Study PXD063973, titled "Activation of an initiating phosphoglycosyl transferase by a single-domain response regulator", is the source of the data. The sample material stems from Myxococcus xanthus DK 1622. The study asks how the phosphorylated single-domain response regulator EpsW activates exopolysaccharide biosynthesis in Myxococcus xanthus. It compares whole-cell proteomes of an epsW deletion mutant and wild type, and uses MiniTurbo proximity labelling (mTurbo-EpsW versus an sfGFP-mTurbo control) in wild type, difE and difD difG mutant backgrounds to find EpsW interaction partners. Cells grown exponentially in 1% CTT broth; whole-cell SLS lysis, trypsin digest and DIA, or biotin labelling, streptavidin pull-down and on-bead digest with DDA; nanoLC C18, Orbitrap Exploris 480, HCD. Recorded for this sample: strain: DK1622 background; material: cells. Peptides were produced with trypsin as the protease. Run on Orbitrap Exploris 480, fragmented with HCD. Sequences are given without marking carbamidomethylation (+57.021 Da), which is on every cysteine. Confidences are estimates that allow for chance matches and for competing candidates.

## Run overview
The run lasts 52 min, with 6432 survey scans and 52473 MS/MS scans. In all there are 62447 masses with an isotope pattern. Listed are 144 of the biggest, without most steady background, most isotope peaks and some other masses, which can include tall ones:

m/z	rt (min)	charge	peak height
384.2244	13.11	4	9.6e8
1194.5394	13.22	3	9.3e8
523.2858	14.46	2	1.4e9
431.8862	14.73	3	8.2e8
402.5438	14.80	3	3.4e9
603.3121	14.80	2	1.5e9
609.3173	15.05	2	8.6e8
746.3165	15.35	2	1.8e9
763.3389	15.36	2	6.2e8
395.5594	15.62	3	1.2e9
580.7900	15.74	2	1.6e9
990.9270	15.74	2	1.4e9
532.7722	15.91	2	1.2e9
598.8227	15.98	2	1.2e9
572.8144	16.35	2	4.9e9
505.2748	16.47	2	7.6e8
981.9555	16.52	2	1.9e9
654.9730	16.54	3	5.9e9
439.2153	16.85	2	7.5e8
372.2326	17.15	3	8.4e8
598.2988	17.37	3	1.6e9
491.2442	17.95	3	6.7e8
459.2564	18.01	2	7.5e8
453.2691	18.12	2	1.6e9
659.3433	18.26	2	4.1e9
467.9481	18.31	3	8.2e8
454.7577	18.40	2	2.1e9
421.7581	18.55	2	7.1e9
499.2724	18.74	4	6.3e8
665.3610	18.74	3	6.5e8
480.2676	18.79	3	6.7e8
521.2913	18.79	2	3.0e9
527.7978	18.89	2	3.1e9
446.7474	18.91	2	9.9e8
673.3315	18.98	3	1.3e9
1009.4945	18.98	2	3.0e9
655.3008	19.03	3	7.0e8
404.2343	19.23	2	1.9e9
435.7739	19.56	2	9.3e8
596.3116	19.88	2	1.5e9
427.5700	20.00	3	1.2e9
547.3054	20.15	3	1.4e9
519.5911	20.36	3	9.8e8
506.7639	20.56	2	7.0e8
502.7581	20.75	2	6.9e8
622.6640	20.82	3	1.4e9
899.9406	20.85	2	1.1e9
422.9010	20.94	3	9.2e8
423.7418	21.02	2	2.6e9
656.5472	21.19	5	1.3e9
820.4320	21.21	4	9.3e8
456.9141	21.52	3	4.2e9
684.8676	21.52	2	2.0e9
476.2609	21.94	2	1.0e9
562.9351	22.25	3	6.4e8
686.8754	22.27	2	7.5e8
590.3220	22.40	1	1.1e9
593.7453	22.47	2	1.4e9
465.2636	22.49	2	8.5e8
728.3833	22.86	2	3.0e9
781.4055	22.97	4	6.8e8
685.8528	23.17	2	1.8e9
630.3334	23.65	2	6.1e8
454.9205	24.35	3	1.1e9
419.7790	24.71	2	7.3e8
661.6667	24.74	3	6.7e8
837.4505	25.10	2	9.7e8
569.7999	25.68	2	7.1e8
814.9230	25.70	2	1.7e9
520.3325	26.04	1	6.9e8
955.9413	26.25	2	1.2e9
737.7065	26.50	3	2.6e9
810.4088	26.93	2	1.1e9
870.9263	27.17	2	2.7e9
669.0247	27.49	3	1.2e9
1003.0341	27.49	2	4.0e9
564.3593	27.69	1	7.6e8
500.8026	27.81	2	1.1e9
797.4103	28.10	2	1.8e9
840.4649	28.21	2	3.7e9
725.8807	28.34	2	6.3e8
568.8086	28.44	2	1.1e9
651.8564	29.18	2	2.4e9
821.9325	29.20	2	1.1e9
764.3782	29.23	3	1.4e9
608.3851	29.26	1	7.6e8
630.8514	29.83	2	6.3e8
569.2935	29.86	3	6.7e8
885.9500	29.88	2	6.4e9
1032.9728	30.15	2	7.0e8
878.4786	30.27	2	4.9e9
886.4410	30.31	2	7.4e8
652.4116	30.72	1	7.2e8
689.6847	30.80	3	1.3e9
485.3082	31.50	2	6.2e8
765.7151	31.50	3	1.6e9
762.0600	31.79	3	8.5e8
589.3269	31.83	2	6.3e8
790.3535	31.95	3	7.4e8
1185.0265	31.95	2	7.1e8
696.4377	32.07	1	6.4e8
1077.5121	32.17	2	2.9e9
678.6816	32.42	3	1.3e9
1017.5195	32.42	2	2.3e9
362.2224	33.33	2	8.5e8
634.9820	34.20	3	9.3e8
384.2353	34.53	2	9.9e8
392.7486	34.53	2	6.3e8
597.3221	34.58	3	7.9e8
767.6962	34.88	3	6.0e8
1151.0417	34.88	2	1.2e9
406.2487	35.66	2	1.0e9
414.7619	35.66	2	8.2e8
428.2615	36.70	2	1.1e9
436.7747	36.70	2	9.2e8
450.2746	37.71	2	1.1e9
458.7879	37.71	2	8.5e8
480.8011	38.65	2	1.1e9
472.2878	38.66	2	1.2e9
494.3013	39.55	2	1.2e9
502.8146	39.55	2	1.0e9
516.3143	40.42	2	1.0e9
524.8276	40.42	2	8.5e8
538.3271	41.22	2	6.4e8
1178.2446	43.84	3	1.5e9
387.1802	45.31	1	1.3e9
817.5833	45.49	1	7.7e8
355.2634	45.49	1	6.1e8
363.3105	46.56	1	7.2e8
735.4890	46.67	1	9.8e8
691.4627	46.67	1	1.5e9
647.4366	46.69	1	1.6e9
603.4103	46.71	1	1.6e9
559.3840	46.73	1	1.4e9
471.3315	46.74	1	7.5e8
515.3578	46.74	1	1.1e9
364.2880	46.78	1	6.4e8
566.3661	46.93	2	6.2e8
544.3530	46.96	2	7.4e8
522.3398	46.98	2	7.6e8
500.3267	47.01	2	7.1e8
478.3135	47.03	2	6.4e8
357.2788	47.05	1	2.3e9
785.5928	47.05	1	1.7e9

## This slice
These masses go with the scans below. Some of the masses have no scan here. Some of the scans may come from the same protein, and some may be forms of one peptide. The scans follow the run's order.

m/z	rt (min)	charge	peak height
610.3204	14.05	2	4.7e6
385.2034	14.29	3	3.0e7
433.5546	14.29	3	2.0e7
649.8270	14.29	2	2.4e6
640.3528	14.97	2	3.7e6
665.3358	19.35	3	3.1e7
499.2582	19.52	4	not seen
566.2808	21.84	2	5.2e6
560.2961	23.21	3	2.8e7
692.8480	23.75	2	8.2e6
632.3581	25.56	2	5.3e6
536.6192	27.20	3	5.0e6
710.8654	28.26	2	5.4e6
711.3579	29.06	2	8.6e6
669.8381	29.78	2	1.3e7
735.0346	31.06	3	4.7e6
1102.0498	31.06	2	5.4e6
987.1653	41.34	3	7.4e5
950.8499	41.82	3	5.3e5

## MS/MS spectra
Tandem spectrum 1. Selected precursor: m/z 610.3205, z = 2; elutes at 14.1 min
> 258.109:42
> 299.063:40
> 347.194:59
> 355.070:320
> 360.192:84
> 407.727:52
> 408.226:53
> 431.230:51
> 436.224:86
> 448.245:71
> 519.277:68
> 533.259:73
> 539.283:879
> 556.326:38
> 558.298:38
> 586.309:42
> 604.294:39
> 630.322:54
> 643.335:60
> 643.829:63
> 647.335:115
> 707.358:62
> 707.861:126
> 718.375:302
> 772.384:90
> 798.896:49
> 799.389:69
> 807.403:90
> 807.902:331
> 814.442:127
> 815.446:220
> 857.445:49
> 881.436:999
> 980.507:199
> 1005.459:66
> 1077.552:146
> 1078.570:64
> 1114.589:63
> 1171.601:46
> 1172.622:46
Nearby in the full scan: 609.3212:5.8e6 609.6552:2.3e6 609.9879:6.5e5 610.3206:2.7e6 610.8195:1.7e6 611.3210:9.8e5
Peptide: AAPVYAQATAEK [firm]
Annotation:
- y8, 881.436
- y10 2+, 539.283
- y7, 718.375
- y9, 980.507
- y10, 1077.552
- y6, 647.335
- b8, 772.384
- internal PVY, 360.192
- y4, 448.245
- y5, 519.277
- y3, 347.194
- internal PVYAQA, 630.322
- internal APVY, 431.230

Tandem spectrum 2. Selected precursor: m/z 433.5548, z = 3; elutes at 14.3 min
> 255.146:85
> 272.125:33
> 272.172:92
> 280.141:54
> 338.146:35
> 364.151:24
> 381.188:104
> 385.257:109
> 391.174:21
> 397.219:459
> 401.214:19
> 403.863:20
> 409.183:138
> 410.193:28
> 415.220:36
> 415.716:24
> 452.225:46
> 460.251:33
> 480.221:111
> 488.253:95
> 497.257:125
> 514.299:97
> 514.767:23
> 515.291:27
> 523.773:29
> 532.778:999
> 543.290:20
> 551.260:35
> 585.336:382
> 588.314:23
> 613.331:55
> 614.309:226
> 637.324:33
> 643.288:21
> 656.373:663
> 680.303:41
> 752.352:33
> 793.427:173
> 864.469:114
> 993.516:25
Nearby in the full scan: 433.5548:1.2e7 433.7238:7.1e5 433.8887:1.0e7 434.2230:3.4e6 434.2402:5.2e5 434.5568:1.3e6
Peptide: AYAEAHAAELPR [firm]
Annotation:
- y10 2+, 532.778
- y6, 656.373
- y7 2+, 397.219
- y5, 585.336
- y11 2+, 614.309
- y7, 793.427
- internal AEAH, 409.183
- y9 2+, 497.257
- y8, 864.469
- y3, 385.257
- y4, 514.299
- y9-H2O 2+, 488.253
- y2, 272.172
- y2-NH3, 255.146
- internal AHA, 280.141
- internal EAH, 338.146
- internal AEA, 272.125
- y10-H2O 2+, 523.773
- y9, 993.516
- internal YAE, 364.151
- b6, 643.288

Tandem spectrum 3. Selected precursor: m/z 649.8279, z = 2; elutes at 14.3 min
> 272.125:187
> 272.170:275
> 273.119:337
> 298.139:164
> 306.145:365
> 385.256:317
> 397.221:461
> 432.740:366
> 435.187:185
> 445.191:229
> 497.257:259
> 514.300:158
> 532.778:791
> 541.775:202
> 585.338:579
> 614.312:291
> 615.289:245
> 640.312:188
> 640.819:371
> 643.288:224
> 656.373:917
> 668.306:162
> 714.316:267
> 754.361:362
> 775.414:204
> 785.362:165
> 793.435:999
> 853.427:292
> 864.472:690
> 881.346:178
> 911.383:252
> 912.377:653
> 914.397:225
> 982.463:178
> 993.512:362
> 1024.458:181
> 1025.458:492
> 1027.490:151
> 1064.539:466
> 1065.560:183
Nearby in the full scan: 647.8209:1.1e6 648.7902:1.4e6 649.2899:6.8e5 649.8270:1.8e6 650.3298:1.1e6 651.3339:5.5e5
Same neutral mass as scan 2, at another charge and at about the same time. The peaks in common include that scan's y6, y7, y7 2+, y8, y9, y9 2+, y10 2+ and y11 2+.
Peptide: AYAEAHAAELPR [firm]
Annotation:
- y7, 793.435
- y6, 656.373
- y10 2+, 532.778
- y8, 864.472
- y5, 585.338
- y10, 1064.539
- y7 2+, 397.221
- precursor-H2O 2+, 640.819
- y8 2+, 432.740
- b3, 306.145
- y9, 993.512
- y3, 385.256
- y11 2+, 614.312
- y2, 272.170
- b7, 714.316
- y9 2+, 497.257
- a6, 615.289
- b9, 914.397
- b6, 643.288
- y7-H2O, 775.414
- internal AEA, 272.125
- b4, 435.187
- b8, 785.362
- y4, 514.300
- b10, 1027.490

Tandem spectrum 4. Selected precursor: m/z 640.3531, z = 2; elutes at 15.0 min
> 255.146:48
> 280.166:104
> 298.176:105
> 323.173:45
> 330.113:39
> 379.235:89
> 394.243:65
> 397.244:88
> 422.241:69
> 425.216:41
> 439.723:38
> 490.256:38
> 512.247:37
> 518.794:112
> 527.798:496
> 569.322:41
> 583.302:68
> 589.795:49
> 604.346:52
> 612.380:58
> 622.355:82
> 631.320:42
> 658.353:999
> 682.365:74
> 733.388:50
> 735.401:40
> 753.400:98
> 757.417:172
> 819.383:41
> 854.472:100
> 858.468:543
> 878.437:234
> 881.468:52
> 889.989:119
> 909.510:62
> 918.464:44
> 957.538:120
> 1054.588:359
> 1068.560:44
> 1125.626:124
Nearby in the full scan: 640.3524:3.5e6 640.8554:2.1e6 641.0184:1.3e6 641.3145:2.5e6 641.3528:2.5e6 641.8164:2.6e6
Peptide: GPAPVTVPAQQSK [firm]
Annotation:
- y6, 658.353
- y8, 858.468
- y10 2+, 527.798
- y10, 1054.588
- y7, 757.417
- y11, 1125.626
- y9, 957.538
- y10-H2O 2+, 518.794
- internal PVT, 298.176
- internal PVT-H2O, 280.166
- internal PVTV, 397.244
- b7, 622.355
- b5, 422.241
- a5, 394.243
- b7-H2O, 604.346
- b4, 323.173
- internal PAQQ, 425.216
- y4, 490.256
- internal PAQQS, 512.247

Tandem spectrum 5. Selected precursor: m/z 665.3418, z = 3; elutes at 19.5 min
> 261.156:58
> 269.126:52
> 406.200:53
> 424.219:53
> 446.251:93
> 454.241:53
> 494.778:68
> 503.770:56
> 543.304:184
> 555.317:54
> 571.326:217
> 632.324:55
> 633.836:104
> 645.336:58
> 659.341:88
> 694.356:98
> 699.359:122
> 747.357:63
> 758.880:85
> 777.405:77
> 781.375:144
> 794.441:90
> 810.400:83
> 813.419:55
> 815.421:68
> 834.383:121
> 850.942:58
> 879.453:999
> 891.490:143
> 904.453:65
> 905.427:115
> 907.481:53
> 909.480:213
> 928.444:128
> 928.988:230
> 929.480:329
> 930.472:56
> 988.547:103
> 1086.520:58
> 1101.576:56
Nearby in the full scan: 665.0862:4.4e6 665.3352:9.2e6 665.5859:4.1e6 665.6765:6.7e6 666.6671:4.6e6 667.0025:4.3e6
Peptide: HVGALEMDAGGGRPVSVSVR [good]
Annotation:
- y18 2+, 879.453
- y19 2+, 928.988
- y12 2+, 571.326
- y14 2+, 694.356
- precursor-H2O 3+, 659.341
- y15 2+, 758.880
- y16 2+, 815.421
- y17 2+, 850.942
Looks chimeric with: KHASLTGDVPPPPAAPPDVK, charge 3, m/z 665.36; its peaks: y5 555.317, y8 794.441, y9 891.490, b9 909.480, y10 988.547

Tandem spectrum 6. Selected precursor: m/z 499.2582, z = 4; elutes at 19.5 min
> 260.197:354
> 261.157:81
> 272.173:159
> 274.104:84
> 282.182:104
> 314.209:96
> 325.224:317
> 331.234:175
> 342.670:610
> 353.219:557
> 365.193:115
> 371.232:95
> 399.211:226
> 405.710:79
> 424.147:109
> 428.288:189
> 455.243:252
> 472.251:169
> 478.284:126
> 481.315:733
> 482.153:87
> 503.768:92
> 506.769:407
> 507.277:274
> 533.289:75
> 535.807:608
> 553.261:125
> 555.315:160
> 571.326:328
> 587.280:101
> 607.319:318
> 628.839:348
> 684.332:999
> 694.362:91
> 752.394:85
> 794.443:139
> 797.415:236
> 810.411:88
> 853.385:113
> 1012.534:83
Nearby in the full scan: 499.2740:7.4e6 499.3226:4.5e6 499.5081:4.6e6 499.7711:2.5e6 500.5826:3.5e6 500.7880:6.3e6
Peptide: HVGALEMDAGGGRPVSVSVR [good]
Annotation:
- y11 2+, 535.807
- y13 2+, 628.839
- y12 2+, 571.326
- b6, 607.319
- b4, 365.193
- b8, 853.385
- y14 2+, 694.362

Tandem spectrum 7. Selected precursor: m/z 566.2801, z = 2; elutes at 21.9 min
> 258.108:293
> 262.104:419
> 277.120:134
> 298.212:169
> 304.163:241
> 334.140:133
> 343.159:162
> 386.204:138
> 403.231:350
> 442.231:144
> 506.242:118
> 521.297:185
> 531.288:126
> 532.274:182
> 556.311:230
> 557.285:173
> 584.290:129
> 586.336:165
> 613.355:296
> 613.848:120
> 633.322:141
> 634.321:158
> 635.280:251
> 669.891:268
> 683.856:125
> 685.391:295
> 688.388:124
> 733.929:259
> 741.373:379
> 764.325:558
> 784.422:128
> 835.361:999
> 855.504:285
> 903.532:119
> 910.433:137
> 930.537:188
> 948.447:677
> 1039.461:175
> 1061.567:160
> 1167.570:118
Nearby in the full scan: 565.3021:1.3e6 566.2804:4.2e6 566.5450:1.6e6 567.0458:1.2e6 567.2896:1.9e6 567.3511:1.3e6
Peptide: no confident match

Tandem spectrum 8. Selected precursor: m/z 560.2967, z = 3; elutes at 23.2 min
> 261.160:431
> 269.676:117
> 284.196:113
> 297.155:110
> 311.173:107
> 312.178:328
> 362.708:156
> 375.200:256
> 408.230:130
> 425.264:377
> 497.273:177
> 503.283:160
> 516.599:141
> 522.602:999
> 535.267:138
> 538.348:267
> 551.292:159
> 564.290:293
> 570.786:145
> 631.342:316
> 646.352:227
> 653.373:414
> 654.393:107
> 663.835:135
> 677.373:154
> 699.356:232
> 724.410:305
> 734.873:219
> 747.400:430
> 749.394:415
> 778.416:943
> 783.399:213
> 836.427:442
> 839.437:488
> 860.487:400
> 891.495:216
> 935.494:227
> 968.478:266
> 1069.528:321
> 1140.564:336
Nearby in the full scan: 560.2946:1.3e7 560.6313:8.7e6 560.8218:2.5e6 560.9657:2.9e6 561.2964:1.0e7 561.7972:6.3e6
Peptide: IPAASVATEDADLLHR [firm]
Annotation:
- y15 3+, 522.602
- y7, 839.437
- y4-NH3 2+, 261.160
- y5, 653.373
- y3, 425.264
- y10, 1140.564
- y2, 312.178
- y9, 1069.528
- y6, 724.410
- y4, 538.348
- y8, 968.478
- y13 2+, 699.356
- y14 2+, 734.873
- y15 2+, 783.399
- internal PAASVA, 497.273
- y6 2+, 362.708
- y10 2+, 570.786
- y9 2+, 535.267
- y12 2+, 663.835
- y4 2+, 269.676

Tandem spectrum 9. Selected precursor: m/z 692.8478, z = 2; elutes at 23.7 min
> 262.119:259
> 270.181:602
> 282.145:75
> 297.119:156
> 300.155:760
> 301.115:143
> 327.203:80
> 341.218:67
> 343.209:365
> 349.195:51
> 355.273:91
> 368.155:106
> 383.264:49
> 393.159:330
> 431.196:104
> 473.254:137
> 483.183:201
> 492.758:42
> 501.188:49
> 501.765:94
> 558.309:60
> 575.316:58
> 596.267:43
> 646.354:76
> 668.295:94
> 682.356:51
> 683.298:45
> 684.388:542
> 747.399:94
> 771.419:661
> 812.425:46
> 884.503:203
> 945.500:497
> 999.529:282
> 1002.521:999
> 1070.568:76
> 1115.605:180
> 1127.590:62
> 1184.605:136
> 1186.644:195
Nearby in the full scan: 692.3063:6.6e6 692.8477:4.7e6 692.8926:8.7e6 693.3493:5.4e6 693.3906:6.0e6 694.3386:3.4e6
Peptide: EAGGADISPLMPAR [firm]
Annotation:
- internal ADI, 300.155
- y7, 771.419
- y6, 684.388
- y3, 343.209
- y9, 999.529
- y8, 884.503
- b6-H2O, 483.183
- b4-H2O, 297.119
- internal GGAD, 301.115
- y12, 1184.605
- b5-H2O, 368.155
- y10, 1070.568
- y11, 1127.590
- b8-H2O, 683.298
- b7-H2O, 596.267
Looks chimeric with: VVAIGPTTASALER, charge 2, m/z 692.89; its peaks: b3 270.181, b4 383.264, y5 575.316, y6 646.354, y7 747.399, y9 945.500, y10 1002.521, y11 1115.605, y12 1186.644

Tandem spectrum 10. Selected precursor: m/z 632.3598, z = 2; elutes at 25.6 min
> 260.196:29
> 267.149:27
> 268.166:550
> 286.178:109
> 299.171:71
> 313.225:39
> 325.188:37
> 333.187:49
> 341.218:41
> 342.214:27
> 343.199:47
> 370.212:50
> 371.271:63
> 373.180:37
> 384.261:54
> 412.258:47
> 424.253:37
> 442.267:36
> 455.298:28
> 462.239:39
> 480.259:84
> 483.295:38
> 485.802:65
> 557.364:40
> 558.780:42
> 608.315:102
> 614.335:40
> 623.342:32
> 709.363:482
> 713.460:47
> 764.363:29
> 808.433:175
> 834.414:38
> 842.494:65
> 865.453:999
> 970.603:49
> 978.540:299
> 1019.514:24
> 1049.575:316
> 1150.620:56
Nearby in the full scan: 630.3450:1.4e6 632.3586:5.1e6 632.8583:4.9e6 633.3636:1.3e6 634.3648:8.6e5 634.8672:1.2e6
Peptide: LTALGVTQFSAR [good]
Annotation:
- y8, 865.453
- b3-H2O, 268.166
- y6, 709.363
- y10, 1049.575
- y9, 978.540
- y7, 808.433
- b3, 286.178
- y5, 608.315
- y4, 480.259
- y11, 1150.620
- y3, 333.187
- internal TALG, 343.199
- internal ALGV, 341.218

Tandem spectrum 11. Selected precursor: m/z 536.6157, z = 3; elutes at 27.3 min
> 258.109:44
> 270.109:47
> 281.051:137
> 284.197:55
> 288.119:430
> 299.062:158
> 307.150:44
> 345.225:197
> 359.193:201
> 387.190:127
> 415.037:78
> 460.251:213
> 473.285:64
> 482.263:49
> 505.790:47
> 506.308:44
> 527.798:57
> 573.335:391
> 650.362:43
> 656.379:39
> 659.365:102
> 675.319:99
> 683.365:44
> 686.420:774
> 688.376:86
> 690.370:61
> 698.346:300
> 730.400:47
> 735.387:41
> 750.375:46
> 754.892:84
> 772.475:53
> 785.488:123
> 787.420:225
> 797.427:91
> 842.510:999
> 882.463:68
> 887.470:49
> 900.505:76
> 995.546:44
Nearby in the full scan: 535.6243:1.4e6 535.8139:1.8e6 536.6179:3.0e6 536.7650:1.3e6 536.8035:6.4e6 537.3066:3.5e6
Peptide: no peptide assigned
Some peaks fit a peptide that may have been co-isolated: TEGVLLDLGR, charge 2, m/z 536.80; its peaks: b3 288.119, y3 345.225, b4 387.190, y4 460.251, y5 573.335, y6 686.420, y7 785.488, y8 842.510

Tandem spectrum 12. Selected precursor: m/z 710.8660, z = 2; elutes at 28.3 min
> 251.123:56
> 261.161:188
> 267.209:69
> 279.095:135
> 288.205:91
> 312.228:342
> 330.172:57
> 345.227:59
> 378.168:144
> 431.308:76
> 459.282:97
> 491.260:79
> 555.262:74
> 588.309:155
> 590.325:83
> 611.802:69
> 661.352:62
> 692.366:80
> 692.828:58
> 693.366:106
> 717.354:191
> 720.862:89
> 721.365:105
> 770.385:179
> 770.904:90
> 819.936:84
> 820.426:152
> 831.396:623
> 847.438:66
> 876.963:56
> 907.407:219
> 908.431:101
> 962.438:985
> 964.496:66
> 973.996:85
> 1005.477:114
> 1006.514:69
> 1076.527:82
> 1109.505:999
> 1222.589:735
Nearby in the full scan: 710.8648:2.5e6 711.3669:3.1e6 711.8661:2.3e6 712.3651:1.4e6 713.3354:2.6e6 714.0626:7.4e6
Peptide: VVLFMNEENGLR [firm]
Annotation:
- y9, 1109.505
- y8, 962.438
- y10, 1222.589
- y7, 831.396
- b3, 312.228
- y6, 717.354
- internal LF, 261.161
- y5, 588.309
- y2, 288.205
- b9, 1076.527
- y9 2+, 555.262
- y10 2+, 611.802
- y3, 345.227

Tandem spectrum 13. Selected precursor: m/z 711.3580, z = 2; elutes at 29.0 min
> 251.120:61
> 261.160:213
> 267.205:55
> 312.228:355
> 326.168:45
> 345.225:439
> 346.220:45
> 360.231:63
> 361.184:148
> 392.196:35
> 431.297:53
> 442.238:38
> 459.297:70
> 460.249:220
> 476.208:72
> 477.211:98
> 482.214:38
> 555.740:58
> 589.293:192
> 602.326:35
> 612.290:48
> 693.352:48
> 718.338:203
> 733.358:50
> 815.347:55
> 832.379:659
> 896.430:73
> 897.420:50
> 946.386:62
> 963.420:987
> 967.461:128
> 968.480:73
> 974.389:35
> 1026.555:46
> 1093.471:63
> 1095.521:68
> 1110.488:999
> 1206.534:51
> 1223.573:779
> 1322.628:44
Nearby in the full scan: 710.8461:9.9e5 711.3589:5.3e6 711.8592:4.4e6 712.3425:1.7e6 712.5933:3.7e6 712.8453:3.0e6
Against scan 12, this peptide measures about 0.98 Da heavier. Recurring here: that scan's b3 and y3. Shifted by that mass: scan 12's y5 to 589.293, y6 to 718.338, y7 to 832.379, y8 to 963.420, y9 to 1110.488.
Peptide: VVLFMNEEN[Deamidated]GLR [firm]
Annotation:
- y9, 1110.488
- y8, 963.420
- y10, 1223.573
- y7, 832.379
- y3, 345.225
- b3, 312.228
- y4, 460.249
- internal LF, 261.160
- y6, 718.338
- y5, 589.293
- b4, 459.297
- internal VLF, 360.231
- y9-NH3, 1093.471
- y8-NH3, 946.386
- y7-NH3, 815.347
- y10 2+, 612.290
- y8 2+, 482.214
- y4-H2O, 442.238

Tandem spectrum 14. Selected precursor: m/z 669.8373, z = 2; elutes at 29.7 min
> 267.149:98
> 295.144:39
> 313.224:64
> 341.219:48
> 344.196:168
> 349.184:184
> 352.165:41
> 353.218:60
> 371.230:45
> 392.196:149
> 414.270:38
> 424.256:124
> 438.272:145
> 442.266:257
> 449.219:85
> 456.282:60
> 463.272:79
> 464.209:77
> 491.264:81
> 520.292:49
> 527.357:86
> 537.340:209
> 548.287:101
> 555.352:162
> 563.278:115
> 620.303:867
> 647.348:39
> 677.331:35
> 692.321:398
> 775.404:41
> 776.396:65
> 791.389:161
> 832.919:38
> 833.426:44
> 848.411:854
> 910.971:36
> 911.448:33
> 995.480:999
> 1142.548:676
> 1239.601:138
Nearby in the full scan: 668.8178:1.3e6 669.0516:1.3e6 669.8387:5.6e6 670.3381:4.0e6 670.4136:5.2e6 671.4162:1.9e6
Peptide: VPFFGVEVDSSR [firm]
Annotation:
- y9, 995.480
- y11 2+, 620.303
- y8, 848.411
- y10, 1142.548
- y6, 692.321
- y3, 349.184
- b3, 344.196
- y7, 791.389
- internal PFF, 392.196
- y11, 1239.601
- y5, 563.278
- b5, 548.287
- internal FF-CO, 267.149
- internal PFFG, 449.219
- b4, 491.264
- a4, 463.272
- y4, 464.209
- b7, 776.396
- a5, 520.292
- internal FFG, 352.165
- internal FF, 295.144
- internal PFFGVE, 677.331

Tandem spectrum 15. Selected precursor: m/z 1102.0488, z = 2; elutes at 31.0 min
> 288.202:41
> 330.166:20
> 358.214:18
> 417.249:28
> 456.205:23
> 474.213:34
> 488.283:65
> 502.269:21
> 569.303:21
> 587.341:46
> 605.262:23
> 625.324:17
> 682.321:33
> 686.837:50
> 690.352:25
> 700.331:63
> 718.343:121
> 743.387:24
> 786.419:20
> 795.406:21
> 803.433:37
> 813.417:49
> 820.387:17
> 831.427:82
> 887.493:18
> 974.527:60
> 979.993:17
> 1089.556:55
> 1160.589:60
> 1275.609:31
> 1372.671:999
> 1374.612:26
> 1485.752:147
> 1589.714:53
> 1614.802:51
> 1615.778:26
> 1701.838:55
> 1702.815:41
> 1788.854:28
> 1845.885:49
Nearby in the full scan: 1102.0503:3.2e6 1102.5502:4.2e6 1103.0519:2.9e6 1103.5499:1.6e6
Peptide: LMLGSSELPDADSSNVVAEIR [firm]
Annotation:
- y13, 1372.671
- y14, 1485.752
- b7, 718.343
- b8, 831.427
- y4, 488.283
- b7-H2O, 700.331
- y11, 1160.589
- y9, 974.527
- y16, 1701.838
- y10, 1089.556
- y15, 1614.802
- y13 2+, 686.837
- b8-H2O, 813.417
- y18, 1845.885
- y2, 288.202
- a8, 803.433
- y12, 1275.609
- y3, 417.249
- y17, 1788.854
- a7, 690.352
- y14 2+, 743.387
- b5, 502.269
- internal SEL, 330.166
- b3, 358.214
- y8, 887.493
- y19 2+, 979.993

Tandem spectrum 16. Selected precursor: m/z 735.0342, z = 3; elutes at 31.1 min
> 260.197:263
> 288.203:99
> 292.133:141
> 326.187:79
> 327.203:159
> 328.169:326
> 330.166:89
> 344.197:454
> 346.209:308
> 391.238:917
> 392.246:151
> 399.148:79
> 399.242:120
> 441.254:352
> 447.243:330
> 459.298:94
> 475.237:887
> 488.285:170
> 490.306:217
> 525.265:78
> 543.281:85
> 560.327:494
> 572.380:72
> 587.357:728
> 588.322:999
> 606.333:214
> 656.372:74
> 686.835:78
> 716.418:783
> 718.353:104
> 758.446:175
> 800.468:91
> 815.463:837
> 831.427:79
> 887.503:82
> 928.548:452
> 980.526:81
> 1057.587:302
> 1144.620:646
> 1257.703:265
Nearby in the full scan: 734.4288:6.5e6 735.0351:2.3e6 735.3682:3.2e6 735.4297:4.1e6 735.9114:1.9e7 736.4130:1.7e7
Same neutral mass as scan 15, in a different charge state and at about the same time. The peaks in common include scan 15's b7, b8, y2, y4, y8 and y13 2+.
Peptide: LMLGSSELPDADSSNVVAEIR [good]
Annotation:
- y5, 587.357
- y4, 488.285
- y3-H2O, 399.242
- b7, 718.353
- y2, 288.203
- y7, 800.468
- y8, 887.503
- b8, 831.427
- y13 2+, 686.835

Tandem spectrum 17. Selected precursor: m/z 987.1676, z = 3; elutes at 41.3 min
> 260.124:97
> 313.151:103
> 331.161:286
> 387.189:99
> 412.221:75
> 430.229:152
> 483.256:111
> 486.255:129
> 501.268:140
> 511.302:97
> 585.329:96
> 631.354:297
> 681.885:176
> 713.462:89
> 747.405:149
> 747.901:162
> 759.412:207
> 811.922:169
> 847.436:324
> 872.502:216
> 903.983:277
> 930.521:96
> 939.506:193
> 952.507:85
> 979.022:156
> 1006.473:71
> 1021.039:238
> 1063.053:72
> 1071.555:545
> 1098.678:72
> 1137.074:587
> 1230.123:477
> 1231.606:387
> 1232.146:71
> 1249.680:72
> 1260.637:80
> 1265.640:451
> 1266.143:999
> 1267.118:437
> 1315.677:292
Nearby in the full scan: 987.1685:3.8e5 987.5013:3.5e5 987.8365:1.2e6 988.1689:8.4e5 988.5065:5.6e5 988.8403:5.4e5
Peptide: STAAVAWMTYALAEMPGTLTRPEAPAPR [firm]
Annotation:
- y23 2+ isotope, 1266.143
- y21 2+, 1137.074
- y20 2+, 1071.555
- y22 2+, 1230.123
- y23 2+, 1265.640
- y16 2+, 847.436
- b4, 331.161
- y17 2+, 903.983
- y19 2+, 1021.039
- y18 2+, 939.506
- y13 2+, 681.885
- y15 2+, 811.922
- y14 2+ isotope, 747.901
- b5, 430.229
- y14 2+, 747.405
- b6, 501.268
- b6-H2O, 483.256
- b4-H2O, 313.151
- y5, 511.302
- b3, 260.124
- b24 2+, 1260.637
- b5-H2O, 412.221
- y20-NH3 2+, 1063.053
Looks chimeric with: VSDALVEYETLDAEDVNILLQGGQLTR, charge 3, m/z 987.84; its peaks: b5 486.255, b6 585.329, y6 631.354, y7 759.412, y8 872.502, b9 1006.473

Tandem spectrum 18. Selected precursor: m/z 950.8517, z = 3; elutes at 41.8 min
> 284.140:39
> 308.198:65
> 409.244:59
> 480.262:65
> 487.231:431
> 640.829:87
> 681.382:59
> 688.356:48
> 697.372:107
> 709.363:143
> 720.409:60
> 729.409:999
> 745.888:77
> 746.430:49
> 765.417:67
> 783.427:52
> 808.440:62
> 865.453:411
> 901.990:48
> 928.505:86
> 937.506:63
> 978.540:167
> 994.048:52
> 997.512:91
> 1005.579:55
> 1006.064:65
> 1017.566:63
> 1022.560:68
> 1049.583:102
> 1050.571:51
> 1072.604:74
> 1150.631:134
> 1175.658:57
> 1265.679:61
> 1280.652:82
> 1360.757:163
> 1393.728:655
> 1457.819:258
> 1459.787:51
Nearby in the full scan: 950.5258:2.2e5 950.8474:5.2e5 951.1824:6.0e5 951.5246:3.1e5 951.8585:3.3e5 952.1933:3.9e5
Relative to scan 10, the neutral mass is about 1586.83 Da heavier. Recurring here: that scan's y4, y6, y7, y8, y9, y10 and y11.
Peptide: AGEGGQDLLRPWLPPLTALGVTQFSAR [good]
Annotation:
- y14 2+, 729.409
- b13, 1393.728
- y8, 865.453
- y14, 1457.819
- y9, 978.540
- y13, 1360.757
- y6, 709.363
- y11, 1150.631
- b13 2+, 697.372
- y10, 1049.583
- b10, 997.512
- b12 2+, 640.829
- b18-NH3 2+, 928.505
- b12, 1280.652
- b14 2+, 745.888
- internal LPP, 308.198
- y4, 480.262
- y7, 808.440
- y14-H2O 2+, 720.409
- internal PPLT, 409.244
- y18 2+, 1005.579
- b13-H2O 2+, 688.356
- internal PW, 284.140

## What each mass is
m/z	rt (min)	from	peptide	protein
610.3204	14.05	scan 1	AAPVYAQATAEK	Carboxypeptidase Q (Q1DG40)
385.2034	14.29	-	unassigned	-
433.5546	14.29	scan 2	AYAEAHAAELPR	Carboxypeptidase Q (Q1DG40)
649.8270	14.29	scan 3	AYAEAHAAELPR	Carboxypeptidase Q (Q1DG40)
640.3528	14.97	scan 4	GPAPVTVPAQQSK	Carboxypeptidase Q (Q1DG40)
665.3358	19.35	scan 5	HVGALEMDAGGGRPVSVSVR	Carboxypeptidase Q (Q1DG40)
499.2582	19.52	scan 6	HVGALEMDAGGGRPVSVSVR	Carboxypeptidase Q (Q1DG40)
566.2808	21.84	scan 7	unassigned	-
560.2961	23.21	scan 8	IPAASVATEDADLLHR	Carboxypeptidase Q (Q1DG40)
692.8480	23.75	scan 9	EAGGADISPLMPAR	Carboxypeptidase Q (Q1DG40)
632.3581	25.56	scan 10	LTALGVTQFSAR	Carboxypeptidase Q (Q1DG40)
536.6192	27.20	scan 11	unassigned	-
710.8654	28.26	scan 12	VVLFMNEENGLR	Carboxypeptidase Q (Q1DG40)
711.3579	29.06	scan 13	VVLFMNEEN[Deamidated]GLR	Carboxypeptidase Q (Q1DG40)
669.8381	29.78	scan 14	VPFFGVEVDSSR	Carboxypeptidase Q (Q1DG40)
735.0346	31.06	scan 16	LMLGSSELPDADSSNVVAEIR	Carboxypeptidase Q (Q1DG40)
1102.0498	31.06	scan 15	LMLGSSELPDADSSNVVAEIR	Carboxypeptidase Q (Q1DG40)
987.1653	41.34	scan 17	STAAVAWMTYALAEMPGTLTRPEAPAPR	Carboxypeptidase Q (Q1DG40)
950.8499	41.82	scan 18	AGEGGQDLLRPWLPPLTALGVTQFSAR	Carboxypeptidase Q (Q1DG40)

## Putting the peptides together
- Scans 1, 2, 3, 4, 5, 6, 8, 9, 10, 12, 13, 14, 15, 16, 17 and 18: 12 peptides of Carboxypeptidase Q (MXAN_0100, Q1DG40). These scans cover residues 42-53, 235-250, 261-281, 335-346, 350-434 and 457-497 of its 501 residues.